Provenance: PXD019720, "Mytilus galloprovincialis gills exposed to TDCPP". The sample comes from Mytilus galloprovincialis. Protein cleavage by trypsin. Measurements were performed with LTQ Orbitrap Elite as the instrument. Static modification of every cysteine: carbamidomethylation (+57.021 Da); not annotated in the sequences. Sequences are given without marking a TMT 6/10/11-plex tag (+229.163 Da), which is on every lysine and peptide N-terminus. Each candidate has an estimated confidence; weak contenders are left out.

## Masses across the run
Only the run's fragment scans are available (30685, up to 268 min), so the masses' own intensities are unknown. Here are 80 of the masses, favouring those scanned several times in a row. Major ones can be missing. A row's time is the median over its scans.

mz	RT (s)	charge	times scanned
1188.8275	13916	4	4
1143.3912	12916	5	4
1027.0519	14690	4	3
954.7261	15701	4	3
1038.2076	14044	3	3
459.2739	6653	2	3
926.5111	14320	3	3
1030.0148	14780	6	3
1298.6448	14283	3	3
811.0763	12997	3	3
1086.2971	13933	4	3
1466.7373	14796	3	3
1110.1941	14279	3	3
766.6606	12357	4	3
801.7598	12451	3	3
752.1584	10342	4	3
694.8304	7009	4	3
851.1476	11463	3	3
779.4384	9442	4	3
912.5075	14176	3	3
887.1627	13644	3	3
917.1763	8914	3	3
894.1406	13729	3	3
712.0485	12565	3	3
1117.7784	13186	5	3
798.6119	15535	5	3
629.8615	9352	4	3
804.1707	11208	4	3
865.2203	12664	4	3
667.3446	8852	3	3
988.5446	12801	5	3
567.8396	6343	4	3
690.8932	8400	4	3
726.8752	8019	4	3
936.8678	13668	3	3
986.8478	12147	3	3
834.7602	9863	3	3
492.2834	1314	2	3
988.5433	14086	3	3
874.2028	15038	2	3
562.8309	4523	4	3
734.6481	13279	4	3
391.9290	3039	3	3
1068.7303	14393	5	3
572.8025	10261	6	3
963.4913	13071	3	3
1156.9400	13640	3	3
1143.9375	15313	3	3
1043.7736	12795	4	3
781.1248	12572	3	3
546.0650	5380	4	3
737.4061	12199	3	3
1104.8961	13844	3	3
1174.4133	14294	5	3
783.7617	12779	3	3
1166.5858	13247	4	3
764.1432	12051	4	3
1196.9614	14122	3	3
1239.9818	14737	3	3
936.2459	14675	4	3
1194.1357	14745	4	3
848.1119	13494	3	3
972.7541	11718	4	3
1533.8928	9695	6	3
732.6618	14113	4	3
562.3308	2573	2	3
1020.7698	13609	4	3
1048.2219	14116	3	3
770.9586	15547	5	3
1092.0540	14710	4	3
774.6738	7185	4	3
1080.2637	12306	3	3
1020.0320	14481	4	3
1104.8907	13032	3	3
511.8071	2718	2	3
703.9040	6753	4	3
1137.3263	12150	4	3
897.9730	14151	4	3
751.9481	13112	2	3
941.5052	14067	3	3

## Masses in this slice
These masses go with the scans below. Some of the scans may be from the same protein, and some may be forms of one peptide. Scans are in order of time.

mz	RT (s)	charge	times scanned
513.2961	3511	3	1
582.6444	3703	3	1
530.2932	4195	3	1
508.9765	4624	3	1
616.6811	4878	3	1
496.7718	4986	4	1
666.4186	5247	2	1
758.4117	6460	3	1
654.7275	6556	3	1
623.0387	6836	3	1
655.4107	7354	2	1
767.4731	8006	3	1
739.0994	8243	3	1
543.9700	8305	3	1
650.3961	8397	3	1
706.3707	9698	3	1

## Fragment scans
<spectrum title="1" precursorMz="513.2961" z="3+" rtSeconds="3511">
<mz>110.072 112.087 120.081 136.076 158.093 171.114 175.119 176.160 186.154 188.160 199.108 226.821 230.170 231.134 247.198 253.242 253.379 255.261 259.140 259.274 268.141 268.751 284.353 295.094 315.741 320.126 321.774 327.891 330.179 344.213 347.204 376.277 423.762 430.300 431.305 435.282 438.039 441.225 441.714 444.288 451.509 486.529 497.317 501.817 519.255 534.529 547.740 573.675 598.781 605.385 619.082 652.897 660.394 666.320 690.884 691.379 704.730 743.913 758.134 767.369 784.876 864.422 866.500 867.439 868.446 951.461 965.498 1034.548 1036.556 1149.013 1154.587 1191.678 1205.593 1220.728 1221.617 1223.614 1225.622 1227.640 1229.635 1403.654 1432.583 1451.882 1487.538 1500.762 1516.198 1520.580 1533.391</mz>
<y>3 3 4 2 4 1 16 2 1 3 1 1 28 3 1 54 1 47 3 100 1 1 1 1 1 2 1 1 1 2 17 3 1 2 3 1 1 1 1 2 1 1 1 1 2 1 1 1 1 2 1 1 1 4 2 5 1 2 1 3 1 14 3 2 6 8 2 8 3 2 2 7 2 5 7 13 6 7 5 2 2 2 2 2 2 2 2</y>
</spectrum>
Marked peaks:
m/z 175.12: y1 +R
m/z 347.20: y3 +AT
m/z 519.26: y5 +GD
m/z 666.32: y6 +F
m/z 767.37: y7 +T
m/z 864.42: y8 +P
m/z 951.46: y9 +S
m/z 1191.68: b7
m/z 158.09: y1-NH3
m/z 259.14: y2-NH3
m/z 330.18: y3-NH3
m/z 112.09: R-NH3 immonium
m/z 120.08: F immonium
m/z 230.17: cleaved tag
Ranking:
1) KSPTFGDATR (confidence 0.99)

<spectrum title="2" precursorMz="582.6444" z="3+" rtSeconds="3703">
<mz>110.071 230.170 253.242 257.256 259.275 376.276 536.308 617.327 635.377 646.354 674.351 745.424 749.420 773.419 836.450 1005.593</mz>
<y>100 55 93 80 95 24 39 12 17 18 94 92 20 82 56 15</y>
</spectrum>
Marked peaks:
m/z 376.28: y1 +K
m/z 536.31: y2 +C
m/z 635.38: y3 +V
m/z 749.42: y4 +N
m/z 836.45: y5 +S
m/z 617.33: b4
m/z 674.35: b5 +G
m/z 773.42: b6 +V
m/z 646.35: a5
m/z 745.42: a6
m/z 110.07: H immonium
m/z 230.17: cleaved tag
Ranking:
1) GLCGGVHSNVCK (confidence 0.99)

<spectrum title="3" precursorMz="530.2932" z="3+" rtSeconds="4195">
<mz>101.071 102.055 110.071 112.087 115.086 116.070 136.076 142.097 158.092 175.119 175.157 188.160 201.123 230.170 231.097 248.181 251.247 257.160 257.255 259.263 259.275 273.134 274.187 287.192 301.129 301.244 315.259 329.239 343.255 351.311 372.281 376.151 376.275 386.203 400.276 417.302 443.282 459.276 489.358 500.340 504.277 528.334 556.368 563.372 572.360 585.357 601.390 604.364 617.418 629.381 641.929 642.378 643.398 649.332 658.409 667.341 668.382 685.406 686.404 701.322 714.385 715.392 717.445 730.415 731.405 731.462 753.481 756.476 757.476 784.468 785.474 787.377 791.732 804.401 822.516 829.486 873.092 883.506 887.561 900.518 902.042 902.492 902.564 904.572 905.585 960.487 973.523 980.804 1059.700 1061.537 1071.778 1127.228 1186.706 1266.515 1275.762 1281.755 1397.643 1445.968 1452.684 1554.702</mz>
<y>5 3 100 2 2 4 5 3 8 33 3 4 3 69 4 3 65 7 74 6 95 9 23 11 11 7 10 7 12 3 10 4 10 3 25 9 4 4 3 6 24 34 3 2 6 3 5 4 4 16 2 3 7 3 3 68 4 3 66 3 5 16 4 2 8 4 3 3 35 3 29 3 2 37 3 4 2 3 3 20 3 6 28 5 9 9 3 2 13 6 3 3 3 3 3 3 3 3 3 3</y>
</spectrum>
Marked peaks:
m/z 175.12: y1 +R
m/z 274.19: y2 +V
m/z 504.28: y4 +TE
m/z 667.34: y5 +Y
m/z 804.40: y6 +H
m/z 960.49: y8 +GV
m/z 1061.54: y9 +T
m/z 287.19: b1 +G
m/z 400.28: b2 +L
m/z 528.33: b3 +Q
m/z 629.38: b4 +T
m/z 686.40: b5 +G
m/z 785.47: b6 +V
m/z 158.09: y1-NH3
m/z 257.16: y2-NH3
m/z 386.20: y3-NH3
m/z 649.33: y5-H2O
m/z 787.38: y6-NH3
m/z 372.28: a2
m/z 500.34: a3
m/z 601.39: a4
m/z 658.41: a5
m/z 757.48: a6
m/z 231.10: internal-TE
m/z 273.13: internal-HY-CO
m/z 301.13: internal-HY
m/z 101.07: Q immonium
m/z 102.06: E immonium
m/z 110.07: H immonium
m/z 112.09: R-NH3 immonium
m/z 136.08: Y immonium
m/z 230.17: cleaved tag
Ranking:
1) GLQTGVHYTEVR (confidence 0.99)
Another precursor seems to contribute: ASAIALQR/2 at m/z 529.83, with b3 459.28, b4 572.36, b5 643.40, b6 756.48

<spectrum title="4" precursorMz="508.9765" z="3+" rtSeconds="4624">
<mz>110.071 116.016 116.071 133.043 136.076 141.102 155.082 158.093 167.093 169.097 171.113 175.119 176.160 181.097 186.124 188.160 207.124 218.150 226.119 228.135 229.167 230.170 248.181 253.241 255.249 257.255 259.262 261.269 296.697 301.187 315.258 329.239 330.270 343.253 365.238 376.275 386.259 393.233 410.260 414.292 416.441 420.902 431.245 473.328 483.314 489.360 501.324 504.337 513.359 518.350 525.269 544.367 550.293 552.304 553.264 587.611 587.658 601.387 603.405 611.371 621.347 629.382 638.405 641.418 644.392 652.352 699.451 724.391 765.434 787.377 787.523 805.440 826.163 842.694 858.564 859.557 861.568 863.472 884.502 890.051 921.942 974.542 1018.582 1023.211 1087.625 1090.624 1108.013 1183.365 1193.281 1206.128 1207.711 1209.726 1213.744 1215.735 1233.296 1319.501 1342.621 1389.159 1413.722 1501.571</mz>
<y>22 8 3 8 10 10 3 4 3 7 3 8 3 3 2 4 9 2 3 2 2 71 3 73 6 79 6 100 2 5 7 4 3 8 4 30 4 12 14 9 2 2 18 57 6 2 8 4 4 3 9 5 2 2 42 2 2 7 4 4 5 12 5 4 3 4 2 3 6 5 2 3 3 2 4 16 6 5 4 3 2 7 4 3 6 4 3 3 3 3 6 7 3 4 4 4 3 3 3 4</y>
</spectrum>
Marked peaks:
m/z 376.28: y1 +K
m/z 473.33: y2 +P
m/z 544.37: y3 +A
m/z 641.42: y4 +P
m/z 343.25: b1 +I
m/z 414.29: b2 +A
m/z 501.32: b3 +S
m/z 629.38: b4 +Q
m/z 884.50: b7 +PTG
m/z 483.31: b3-H2O
m/z 611.37: b4-H2O
m/z 315.26: a1
m/z 601.39: a4
m/z 230.17: cleaved tag
Ranking:
1) IASQPTGPAPK (confidence 0.99)

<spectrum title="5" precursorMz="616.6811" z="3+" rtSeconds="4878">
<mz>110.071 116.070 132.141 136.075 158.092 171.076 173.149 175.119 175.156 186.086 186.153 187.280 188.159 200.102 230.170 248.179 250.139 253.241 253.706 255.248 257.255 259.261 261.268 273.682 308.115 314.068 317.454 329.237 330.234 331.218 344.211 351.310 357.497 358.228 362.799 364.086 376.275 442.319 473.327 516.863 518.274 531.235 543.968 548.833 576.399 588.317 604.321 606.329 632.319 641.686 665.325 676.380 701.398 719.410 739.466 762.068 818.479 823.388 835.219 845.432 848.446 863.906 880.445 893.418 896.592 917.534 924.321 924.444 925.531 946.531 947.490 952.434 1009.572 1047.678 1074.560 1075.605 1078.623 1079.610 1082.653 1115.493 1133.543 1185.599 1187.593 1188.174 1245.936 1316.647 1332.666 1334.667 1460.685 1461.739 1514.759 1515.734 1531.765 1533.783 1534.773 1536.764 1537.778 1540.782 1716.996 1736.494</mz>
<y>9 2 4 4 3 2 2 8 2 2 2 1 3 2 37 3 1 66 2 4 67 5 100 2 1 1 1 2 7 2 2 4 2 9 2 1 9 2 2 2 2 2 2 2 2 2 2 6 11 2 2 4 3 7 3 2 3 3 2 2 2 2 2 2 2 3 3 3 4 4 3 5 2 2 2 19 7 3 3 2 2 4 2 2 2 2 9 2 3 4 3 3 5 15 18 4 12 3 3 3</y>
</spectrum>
Marked peaks:
m/z 376.28: y1 +K
m/z 896.59: y3 +YK
m/z 1082.65: y5 +GE
m/z 358.23: b1 +Q
m/z 665.33: b3 +FC
m/z 823.39: b5 +TG
m/z 952.43: b6 +E
m/z 1115.49: b7 +Y
m/z 330.23: a1
m/z 924.44: a6
m/z 136.08: Y immonium
m/z 230.17: cleaved tag
Ranking:
1) QFCTGEYKK (confidence 0.90)

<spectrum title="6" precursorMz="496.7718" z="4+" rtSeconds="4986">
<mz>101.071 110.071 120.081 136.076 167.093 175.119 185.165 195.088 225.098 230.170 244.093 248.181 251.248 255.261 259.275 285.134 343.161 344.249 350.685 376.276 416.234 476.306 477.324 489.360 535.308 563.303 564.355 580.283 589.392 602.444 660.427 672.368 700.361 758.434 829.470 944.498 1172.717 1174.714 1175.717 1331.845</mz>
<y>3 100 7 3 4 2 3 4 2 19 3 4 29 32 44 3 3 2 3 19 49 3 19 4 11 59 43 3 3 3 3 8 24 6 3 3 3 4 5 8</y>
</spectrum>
Marked peaks:
m/z 376.28: y1 +K
m/z 477.32: y2 +T
m/z 564.36: y3 +S
m/z 758.43: y5 +GH
m/z 829.47: y6 +A
m/z 944.50: y7 +D
m/z 416.23: b2 +AD
m/z 563.30: b3 +F
m/z 700.36: b4 +H
m/z 350.69: b4²⁺
m/z 535.31: a3
m/z 672.37: a4
m/z 167.09: internal-GH-CO
m/z 195.09: internal-GH
m/z 225.10: internal-HS
m/z 244.09: internal-QD
m/z 285.13: internal-FH
m/z 343.16: internal-VQD
m/z 101.07: Q immonium
m/z 110.07: H immonium
m/z 120.08: F immonium
m/z 230.17: cleaved tag
Ranking:
1) ADFHIVQDAGHSTK (confidence 0.99)

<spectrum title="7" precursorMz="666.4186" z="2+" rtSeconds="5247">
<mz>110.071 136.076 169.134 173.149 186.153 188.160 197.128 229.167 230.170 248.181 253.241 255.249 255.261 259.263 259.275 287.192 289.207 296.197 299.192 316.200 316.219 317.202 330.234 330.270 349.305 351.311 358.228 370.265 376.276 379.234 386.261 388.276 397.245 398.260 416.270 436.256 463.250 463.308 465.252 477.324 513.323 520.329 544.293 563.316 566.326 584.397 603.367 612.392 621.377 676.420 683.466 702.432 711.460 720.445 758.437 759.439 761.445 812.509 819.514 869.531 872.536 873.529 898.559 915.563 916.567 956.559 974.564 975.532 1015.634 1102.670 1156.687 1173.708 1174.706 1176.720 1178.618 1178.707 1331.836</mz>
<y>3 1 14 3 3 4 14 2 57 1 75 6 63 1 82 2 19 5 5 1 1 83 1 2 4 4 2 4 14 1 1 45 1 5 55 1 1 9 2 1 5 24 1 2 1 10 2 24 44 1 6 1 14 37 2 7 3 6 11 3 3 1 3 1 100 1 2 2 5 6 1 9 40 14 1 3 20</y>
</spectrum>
Marked peaks:
m/z 376.28: y1 +K
m/z 463.31: y2 +S
m/z 520.33: y3 +G
m/z 621.38: y4 +T
m/z 720.45: y5 +V
m/z 819.51: y6 +V
m/z 916.57: y7 +P
m/z 1015.63: y8 +V
m/z 317.20: b1 +S
m/z 416.27: b2 +V
m/z 513.32: b3 +P
m/z 612.39: b4 +V
m/z 711.46: b5 +V
m/z 812.51: b6 +T
m/z 869.53: b7 +G
m/z 956.56: b8 +S
m/z 603.37: y4-H2O
m/z 702.43: y5-H2O
m/z 898.56: y7-H2O
m/z 398.26: b2-H2O
m/z 289.21: a1
m/z 388.28: a2
m/z 584.40: a4
m/z 683.47: a5
m/z 1331.84: prec
m/z 169.13: internal-VP-CO
m/z 197.13: internal-VP
m/z 296.20: internal-VPV
m/z 397.25: internal-PVVT
m/z 230.17: cleaved tag
Ranking:
1) SVPVVTGSK (confidence 0.99)

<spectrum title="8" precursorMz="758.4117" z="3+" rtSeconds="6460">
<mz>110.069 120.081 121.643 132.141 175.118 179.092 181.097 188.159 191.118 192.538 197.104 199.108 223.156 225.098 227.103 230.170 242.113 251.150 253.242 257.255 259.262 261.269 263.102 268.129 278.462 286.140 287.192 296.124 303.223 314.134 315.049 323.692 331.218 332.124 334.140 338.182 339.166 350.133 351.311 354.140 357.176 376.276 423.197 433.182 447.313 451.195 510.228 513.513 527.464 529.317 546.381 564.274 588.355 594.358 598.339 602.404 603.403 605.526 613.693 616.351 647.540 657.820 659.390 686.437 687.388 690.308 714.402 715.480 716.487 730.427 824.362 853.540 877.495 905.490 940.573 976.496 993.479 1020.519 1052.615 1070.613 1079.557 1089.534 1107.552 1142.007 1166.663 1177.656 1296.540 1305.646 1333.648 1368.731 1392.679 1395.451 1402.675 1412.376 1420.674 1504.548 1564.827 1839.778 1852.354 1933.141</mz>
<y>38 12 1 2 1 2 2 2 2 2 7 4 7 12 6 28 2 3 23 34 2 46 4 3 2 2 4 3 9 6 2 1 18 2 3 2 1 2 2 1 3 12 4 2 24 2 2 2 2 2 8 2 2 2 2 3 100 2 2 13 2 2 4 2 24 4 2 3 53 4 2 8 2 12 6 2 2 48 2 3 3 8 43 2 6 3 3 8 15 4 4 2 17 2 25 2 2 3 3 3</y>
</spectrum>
Marked peaks:
m/z 376.28: y1 +K
m/z 447.31: y2 +A
m/z 546.38: y3 +V
m/z 603.40: y4 +G
m/z 716.49: y5 +I
m/z 853.54: y6 +H
m/z 940.57: y7 +S
m/z 1166.66: y9 +PE
m/z 1368.73: y11 +DS
m/z 331.22: b1 +T
m/z 529.32: b3 +PT
m/z 616.35: b4 +S
m/z 687.39: b5 +A
m/z 905.49: b7 +AF
m/z 1020.52: b8 +D
m/z 1107.55: b9 +S
m/z 1333.65: b11 +PE
m/z 1420.67: b12 +S
m/z 598.34: b4-H2O
m/z 1089.53: b9-H2O
m/z 1402.68: b12-H2O
m/z 303.22: a1
m/z 588.36: a4
m/z 659.39: a5
m/z 877.50: a7
m/z 1079.56: a9
m/z 1305.65: a11
m/z 1392.68: a12
m/z 181.10: internal-PT-H2O
m/z 197.10: internal-SH-CO
m/z 199.11: internal-PT
m/z 223.16: internal-HI-CO
m/z 225.10: internal-SH
m/z 227.10: internal-PE
m/z 251.15: internal-HI
m/z 263.10: internal-FD
m/z 268.13: internal-PTS-H2O
m/z 286.14: internal-PTS
m/z 296.12: internal-SPE-H2O
m/z 314.13: internal-SPE
m/z 332.12: internal-FDS-H2O
m/z 334.14: internal-AFD
m/z 338.18: internal-SHI
m/z 350.13: internal-FDS
m/z 354.14: internal-ESH
m/z 357.18: internal-PTSA
m/z 451.20: internal-PESH
m/z 564.27: internal-PESHI
m/z 110.07: H immonium
m/z 120.08: F immonium
m/z 230.17: cleaved tag
Ranking:
1) TPTSAAFDSPESHIGVAK (confidence 0.99)

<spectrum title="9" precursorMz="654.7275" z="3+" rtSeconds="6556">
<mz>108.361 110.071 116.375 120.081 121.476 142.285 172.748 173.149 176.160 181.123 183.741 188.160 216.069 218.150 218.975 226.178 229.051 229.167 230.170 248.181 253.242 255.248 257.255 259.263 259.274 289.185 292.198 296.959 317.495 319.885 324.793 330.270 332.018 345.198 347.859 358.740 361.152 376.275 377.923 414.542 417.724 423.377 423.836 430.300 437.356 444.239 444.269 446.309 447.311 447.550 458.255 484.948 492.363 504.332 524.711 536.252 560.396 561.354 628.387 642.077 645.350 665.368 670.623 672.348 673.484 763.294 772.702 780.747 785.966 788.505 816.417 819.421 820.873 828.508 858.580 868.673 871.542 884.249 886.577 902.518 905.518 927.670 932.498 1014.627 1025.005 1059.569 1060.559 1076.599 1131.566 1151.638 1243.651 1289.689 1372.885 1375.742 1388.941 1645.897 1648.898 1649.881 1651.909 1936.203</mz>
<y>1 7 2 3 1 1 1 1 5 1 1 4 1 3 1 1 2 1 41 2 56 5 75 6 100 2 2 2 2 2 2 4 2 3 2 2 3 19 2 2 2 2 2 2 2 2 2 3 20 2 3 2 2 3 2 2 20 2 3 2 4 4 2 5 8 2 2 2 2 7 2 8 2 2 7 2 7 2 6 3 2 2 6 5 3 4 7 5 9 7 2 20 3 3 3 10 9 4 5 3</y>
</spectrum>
Marked peaks:
m/z 376.28: y1 +K
m/z 447.31: y2 +A
m/z 560.40: y3 +L
m/z 673.48: y4 +I
m/z 788.51: y5 +D
m/z 1076.60: y7 +QC
m/z 1375.74: y10 +EGL
m/z 358.74: b2²⁺ +KE
m/z 886.58: b4 +GL
m/z 1014.63: b5 +Q
m/z 1289.69: b7 +CD
m/z 645.35: b7²⁺
m/z 1059.57: y7-NH3
m/z 858.58: a4
m/z 230.17: cleaved tag
Ranking:
1) KEGLQCDILAK (confidence 0.99)

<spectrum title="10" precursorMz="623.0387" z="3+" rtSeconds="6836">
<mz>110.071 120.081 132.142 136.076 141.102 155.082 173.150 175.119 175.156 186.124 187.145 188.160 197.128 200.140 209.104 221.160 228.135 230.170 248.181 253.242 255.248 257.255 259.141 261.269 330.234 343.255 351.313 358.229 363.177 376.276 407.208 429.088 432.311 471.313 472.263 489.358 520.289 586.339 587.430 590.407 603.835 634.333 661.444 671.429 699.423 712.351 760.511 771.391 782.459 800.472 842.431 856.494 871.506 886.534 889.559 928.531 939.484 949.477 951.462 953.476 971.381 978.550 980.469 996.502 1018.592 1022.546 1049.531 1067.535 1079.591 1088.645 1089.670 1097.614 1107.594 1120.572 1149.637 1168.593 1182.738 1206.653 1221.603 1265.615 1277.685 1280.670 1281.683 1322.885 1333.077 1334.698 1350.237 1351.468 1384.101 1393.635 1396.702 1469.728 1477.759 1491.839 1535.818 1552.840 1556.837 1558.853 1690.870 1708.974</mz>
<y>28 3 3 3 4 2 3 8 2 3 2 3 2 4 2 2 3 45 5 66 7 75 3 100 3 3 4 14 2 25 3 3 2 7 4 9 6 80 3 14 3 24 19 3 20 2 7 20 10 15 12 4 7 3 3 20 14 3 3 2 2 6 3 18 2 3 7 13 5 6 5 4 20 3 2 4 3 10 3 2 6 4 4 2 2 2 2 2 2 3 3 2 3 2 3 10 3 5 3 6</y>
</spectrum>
Marked peaks:
m/z 376.28: y1 +K
m/z 489.36: y2 +I
m/z 590.41: y3 +T
m/z 661.44: y4 +A
m/z 760.51: y5 +V
m/z 889.56: y6 +E
m/z 1018.59: y7 +E
m/z 1149.64: y8 +M
m/z 1280.67: y9 +M
m/z 587.43: b1 +K
m/z 978.55: b4 +MME
m/z 1107.59: b5 +E
m/z 1206.65: b6 +V
m/z 603.84: b6²⁺
m/z 1277.69: b7 +A
m/z 1491.84: b9 +TI
m/z 1079.59: a5
m/z 230.17: cleaved tag
m/z 1281.68: y9 M+1
Ranking:
1) KMMEEVATIK (confidence 0.90)

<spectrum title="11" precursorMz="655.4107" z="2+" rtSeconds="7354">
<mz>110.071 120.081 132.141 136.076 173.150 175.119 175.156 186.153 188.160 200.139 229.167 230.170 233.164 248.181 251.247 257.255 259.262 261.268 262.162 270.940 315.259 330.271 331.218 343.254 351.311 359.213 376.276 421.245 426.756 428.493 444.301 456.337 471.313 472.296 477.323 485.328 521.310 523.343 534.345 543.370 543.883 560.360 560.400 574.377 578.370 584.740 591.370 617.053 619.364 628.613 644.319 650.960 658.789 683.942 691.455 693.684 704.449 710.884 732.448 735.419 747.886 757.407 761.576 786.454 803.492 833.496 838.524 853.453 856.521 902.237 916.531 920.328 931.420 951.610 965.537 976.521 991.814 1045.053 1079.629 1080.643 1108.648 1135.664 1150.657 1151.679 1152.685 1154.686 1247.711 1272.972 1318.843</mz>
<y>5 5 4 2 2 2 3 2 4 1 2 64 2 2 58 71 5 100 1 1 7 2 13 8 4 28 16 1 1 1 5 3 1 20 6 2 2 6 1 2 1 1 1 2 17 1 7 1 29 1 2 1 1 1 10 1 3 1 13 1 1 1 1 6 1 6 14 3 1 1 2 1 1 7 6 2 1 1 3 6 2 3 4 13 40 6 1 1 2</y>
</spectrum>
Marked peaks:
m/z 376.28: y1 +K
m/z 477.32: y2 +T
m/z 578.37: y3 +T
m/z 691.46: y4 +I
m/z 838.52: y5 +F
m/z 951.61: y6 +I
m/z 359.21: b1 +E
m/z 472.30: b2 +I
m/z 619.36: b3 +F
m/z 732.45: b4 +I
m/z 833.50: b5 +T
m/z 560.36: y3-H2O
m/z 916.53: b6-H2O
m/z 331.22: a1
m/z 444.30: a2
m/z 591.37: a3
m/z 120.08: F immonium
m/z 230.17: cleaved tag
Ranking:
1) EIFITTK (confidence 0.99)

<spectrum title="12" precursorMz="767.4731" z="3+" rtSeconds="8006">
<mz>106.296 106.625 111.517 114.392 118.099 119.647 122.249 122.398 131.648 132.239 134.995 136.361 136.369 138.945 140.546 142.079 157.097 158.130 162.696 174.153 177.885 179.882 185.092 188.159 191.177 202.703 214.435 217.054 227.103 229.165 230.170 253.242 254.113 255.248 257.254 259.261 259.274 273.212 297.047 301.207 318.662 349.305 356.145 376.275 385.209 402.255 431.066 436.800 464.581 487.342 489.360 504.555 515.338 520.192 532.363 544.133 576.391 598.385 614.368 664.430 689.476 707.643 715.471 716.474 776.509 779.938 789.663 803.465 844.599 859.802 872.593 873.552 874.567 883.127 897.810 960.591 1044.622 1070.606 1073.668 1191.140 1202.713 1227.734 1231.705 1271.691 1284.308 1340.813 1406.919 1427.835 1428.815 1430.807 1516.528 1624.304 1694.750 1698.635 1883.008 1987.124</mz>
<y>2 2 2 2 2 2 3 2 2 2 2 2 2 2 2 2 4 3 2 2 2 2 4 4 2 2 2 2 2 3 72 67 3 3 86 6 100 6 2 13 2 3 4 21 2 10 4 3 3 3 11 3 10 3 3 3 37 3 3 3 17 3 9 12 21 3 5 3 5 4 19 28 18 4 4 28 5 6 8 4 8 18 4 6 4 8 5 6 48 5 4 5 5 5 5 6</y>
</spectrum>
Marked peaks:
m/z 376.28: y1 +K
m/z 489.36: y2 +L
m/z 576.39: y3 +S
m/z 689.48: y4 +I
m/z 776.51: y5 +S
m/z 873.55: y6 +P
m/z 960.59: y7 +S
m/z 1073.67: y8 +I
m/z 1202.71: y9 +E
m/z 1428.82: y11 +PE
m/z 301.21: b1 +A
m/z 402.26: b2 +T
m/z 515.34: b3 +L
m/z 872.59: b4 +K
m/z 436.80: b4²⁺
m/z 1227.73: b7 +PEE
m/z 614.37: b7²⁺
m/z 1340.81: b8 +I
m/z 1427.84: b9 +S
m/z 273.21: a1
m/z 487.34: a3
m/z 844.60: a4
m/z 356.15: internal-PEE
m/z 385.21: internal-ISPS
m/z 230.17: cleaved tag
Ranking:
1) ATLKPEEISPSISLK (confidence 0.99)

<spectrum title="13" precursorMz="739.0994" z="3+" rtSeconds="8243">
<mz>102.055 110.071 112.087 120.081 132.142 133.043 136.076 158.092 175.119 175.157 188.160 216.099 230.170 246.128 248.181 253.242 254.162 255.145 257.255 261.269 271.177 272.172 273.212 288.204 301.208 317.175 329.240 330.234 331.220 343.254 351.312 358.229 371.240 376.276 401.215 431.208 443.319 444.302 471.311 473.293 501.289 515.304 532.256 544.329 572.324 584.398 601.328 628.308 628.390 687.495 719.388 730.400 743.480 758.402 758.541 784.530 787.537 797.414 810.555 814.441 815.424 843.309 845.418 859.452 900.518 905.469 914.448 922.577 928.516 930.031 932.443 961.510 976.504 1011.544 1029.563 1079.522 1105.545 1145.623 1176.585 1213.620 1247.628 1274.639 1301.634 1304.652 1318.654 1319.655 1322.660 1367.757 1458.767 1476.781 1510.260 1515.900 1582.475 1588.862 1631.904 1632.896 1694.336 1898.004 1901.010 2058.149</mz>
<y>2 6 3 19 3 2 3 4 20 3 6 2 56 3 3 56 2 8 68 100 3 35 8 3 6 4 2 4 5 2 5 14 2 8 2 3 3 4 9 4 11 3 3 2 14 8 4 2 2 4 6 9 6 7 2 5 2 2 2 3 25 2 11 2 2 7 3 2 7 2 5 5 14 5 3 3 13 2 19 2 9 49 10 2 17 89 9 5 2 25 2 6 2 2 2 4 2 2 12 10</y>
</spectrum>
Marked peaks:
m/z 175.12: y1 +R
m/z 272.17: y2 +P
m/z 401.22: y3 +E
m/z 601.33: y5 +SI
m/z 814.44: y7 +NV
m/z 961.51: y8 +F
m/z 1274.64: y11 +PSE
m/z 1631.90: y12 +K
m/z 358.23: b1 +Q
m/z 471.31: b2 +L
m/z 584.40: b3 +I
m/z 1515.90: b9
m/z 158.09: y1-NH3
m/z 254.16: y2-H2O
m/z 255.15: y2-NH3
m/z 797.41: y7-NH3
m/z 330.23: a1
m/z 443.32: a2
m/z 102.06: E immonium
m/z 112.09: R-NH3 immonium
m/z 120.08: F immonium
m/z 230.17: cleaved tag
m/z 1632.90: y12 M+1
Ranking:
1) QLIKPSEFNVSIEPR (confidence 0.99)

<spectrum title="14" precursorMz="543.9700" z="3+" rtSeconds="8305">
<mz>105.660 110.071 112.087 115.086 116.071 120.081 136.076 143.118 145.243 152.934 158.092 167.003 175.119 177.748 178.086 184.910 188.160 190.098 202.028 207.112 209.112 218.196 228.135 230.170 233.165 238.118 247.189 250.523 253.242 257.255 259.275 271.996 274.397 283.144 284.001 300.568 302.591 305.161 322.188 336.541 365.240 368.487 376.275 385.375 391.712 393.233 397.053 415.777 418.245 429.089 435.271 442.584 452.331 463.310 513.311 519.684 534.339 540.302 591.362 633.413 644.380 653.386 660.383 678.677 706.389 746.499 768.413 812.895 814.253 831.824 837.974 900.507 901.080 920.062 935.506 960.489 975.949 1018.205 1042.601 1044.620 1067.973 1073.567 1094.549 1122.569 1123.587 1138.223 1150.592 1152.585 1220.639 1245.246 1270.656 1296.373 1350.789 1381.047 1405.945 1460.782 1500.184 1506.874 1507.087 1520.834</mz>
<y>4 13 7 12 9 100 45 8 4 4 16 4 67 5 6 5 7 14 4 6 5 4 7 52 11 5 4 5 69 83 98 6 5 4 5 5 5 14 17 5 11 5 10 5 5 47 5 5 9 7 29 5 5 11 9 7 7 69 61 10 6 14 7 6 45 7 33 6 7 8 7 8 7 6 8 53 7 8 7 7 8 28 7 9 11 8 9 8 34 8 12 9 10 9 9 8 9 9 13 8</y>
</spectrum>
Marked peaks:
m/z 175.12: y1 +R
m/z 322.19: y2 +F
m/z 435.27: y3 +L
m/z 534.34: y4 +V
m/z 591.36: y5 +G
m/z 706.39: y6 +D
m/z 393.23: b1 +Y
m/z 540.30: b2 +F
m/z 653.39: b3 +I
m/z 768.41: b4 +D
m/z 158.09: y1-NH3
m/z 305.16: y2-NH3
m/z 418.25: y3-NH3
m/z 960.49: y8-NH3
m/z 1073.57: y9-NH3
m/z 1220.64: y10-NH3
m/z 365.24: a1
m/z 112.09: R-NH3 immonium
m/z 120.08: F immonium
m/z 136.08: Y immonium
m/z 230.17: cleaved tag
Ranking:
1) YFIDRDGVLFR (confidence 0.99)

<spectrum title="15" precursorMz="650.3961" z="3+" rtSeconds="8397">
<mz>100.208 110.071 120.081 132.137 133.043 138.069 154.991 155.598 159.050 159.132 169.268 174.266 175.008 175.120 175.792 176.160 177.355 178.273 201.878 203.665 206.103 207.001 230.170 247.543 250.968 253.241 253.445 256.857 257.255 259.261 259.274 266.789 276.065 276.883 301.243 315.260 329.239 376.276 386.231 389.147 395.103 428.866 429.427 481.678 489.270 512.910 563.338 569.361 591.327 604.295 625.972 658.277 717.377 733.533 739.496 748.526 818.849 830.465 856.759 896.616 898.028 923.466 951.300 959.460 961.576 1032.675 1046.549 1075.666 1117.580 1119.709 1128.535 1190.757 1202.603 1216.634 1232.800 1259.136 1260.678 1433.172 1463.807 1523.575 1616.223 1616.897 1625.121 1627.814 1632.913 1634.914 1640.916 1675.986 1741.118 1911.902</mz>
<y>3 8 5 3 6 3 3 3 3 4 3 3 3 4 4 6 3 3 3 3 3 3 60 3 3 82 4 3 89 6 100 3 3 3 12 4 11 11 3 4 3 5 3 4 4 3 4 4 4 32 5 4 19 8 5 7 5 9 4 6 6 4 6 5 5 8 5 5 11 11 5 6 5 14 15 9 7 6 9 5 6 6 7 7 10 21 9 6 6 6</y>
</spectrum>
Marked peaks:
m/z 376.28: y1 +K
m/z 733.53: y2 +K
m/z 1032.68: y5 +EAV
m/z 1119.71: y6 +S
m/z 1232.80: y7 +L
m/z 329.24: b1 +V
m/z 489.27: b2 +C
m/z 604.30: b3 +D
m/z 717.38: b4 +I
m/z 830.47: b5 +L
m/z 1046.55: b7 +SE
m/z 1117.58: b8 +A
m/z 1216.63: b9 +V
m/z 301.24: a1
m/z 389.15: internal-CDI
m/z 133.04: C(cam) immonium
m/z 230.17: cleaved tag
Ranking:
1) VCDILSEAVKK (confidence 0.99)

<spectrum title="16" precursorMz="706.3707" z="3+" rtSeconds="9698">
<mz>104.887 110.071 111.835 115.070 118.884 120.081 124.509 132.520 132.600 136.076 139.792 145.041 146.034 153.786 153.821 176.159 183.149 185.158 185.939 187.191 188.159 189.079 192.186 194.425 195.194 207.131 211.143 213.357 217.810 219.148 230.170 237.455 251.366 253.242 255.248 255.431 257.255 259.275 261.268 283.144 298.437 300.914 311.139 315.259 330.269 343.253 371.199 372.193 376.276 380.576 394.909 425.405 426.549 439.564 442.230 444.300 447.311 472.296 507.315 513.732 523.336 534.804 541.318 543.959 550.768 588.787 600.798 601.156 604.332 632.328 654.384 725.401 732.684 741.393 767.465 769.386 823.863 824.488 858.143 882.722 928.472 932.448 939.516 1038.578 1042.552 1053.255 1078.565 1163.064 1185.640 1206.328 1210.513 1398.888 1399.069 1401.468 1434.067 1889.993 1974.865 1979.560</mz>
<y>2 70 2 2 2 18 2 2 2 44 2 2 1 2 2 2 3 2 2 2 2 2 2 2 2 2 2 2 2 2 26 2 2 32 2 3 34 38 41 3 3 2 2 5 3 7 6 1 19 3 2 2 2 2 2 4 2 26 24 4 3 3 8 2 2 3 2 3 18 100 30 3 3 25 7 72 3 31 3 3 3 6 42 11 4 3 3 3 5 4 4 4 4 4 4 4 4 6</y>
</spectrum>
Marked peaks:
m/z 376.28: y1 +K
m/z 507.32: y2 +M
m/z 654.38: y3 +F
m/z 767.47: y4 +I
m/z 824.49: y5 +G
m/z 939.52: y6 +N(deam)
m/z 1038.58: y7 +V
m/z 343.25: b1 +I
m/z 472.30: b2 +E
m/z 632.33: b3 +C
m/z 769.39: b4 +H
m/z 932.45: b5 +Y
m/z 315.26: a1
m/z 444.30: a2
m/z 604.33: a3
m/z 741.39: a4
m/z 283.14: internal-YF-CO
m/z 311.14: internal-YF
m/z 110.07: H immonium
m/z 120.08: F immonium
m/z 136.08: Y immonium
m/z 230.17: cleaved tag
Ranking:
1) IECHYFVN(deam)GIFMK (confidence 0.99)

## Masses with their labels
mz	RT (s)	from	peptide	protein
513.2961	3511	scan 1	KSPTFGDATR	ATP synthase subunit gamma (A0A8B6GU32)
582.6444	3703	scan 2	GLCGGVHSNVCK	ATP synthase subunit gamma (A0A8B6GU32)
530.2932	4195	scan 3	GLQTGVHYTEVR	Tripeptidyl-peptidase 2 (A0A8B6H8W7)
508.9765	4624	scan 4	IASQPTGPAPK	Programmed cell death 6-interacting protein (A0A8B6D9E3)
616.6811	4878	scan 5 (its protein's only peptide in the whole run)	QFCTGEYKK	Peptidyl-prolyl cis-trans isomerase (A0A8B6F8T9) (rests on one peptide)
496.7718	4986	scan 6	ADFHIVQDAGHSTK	Proline iminopeptidase (A0A8B6FIV8)
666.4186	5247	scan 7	SVPVVTGSK	Prohibitin (A0A8B6G5S6)
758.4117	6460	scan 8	TPTSAAFDSPESHIGVAK	Cystathionine beta-synthase (A0A8B6FZ20)
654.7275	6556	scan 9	KEGLQCDILAK	Cystathionine beta-synthase (A0A8B6FZ20)
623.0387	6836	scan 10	KMMEEVATIK	Programmed cell death 6-interacting protein (A0A8B6D9E3)
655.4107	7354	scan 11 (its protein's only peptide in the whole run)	EIFITTK	Aldehyde reductase (A0A8B6BID4) (rests on one peptide)
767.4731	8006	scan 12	ATLKPEEISPSISLK	Tripeptidyl-peptidase 2 (A0A8B6H8W7)
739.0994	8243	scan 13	QLIKPSEFNVSIEPR	Tripeptidyl-peptidase 2 (A0A8B6H8W7)
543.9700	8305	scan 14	YFIDRDGVLFR	BTB domain-containing protein (A0A8B6D188)
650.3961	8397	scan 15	VCDILSEAVKK	Tripeptidyl-peptidase 2 (A0A8B6H8W7)
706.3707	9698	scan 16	IECHYFVN(deam)GIFMK	Proline iminopeptidase (A0A8B6FIV8)

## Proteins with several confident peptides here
- Scans 1 and 2: 2 peptides of ATP synthase subunit gamma (MGAL_10B036546, A0A8B6GU32). These scans cover residues 94-105 and 151-160 of its 289 residues.
- Scans 3, 12, 13 and 15: 4 peptides of Tripeptidyl-peptidase 2 (MGAL_10B047648, A0A8B6H8W7). These scans cover residues 340-350, 541-555, 608-619 and 782-796 of its 1266 residues.
- Scans 4 and 10: 2 peptides of Programmed cell death 6-interacting protein (MGAL_10B068196, A0A8B6D9E3). These scans cover residues 557-566 and 716-726 of its 883 residues.
- Scans 6 and 16: 2 peptides of Proline iminopeptidase (MGAL_10B006652, A0A8B6FIV8). These scans cover residues 232-244 and 287-300 of its 318 residues.
- Scans 8 and 9: 2 peptides of Cystathionine beta-synthase (MGAL_10B066050, A0A8B6FZ20). These scans cover residues 75-85 and 168-185 of its 529 residues.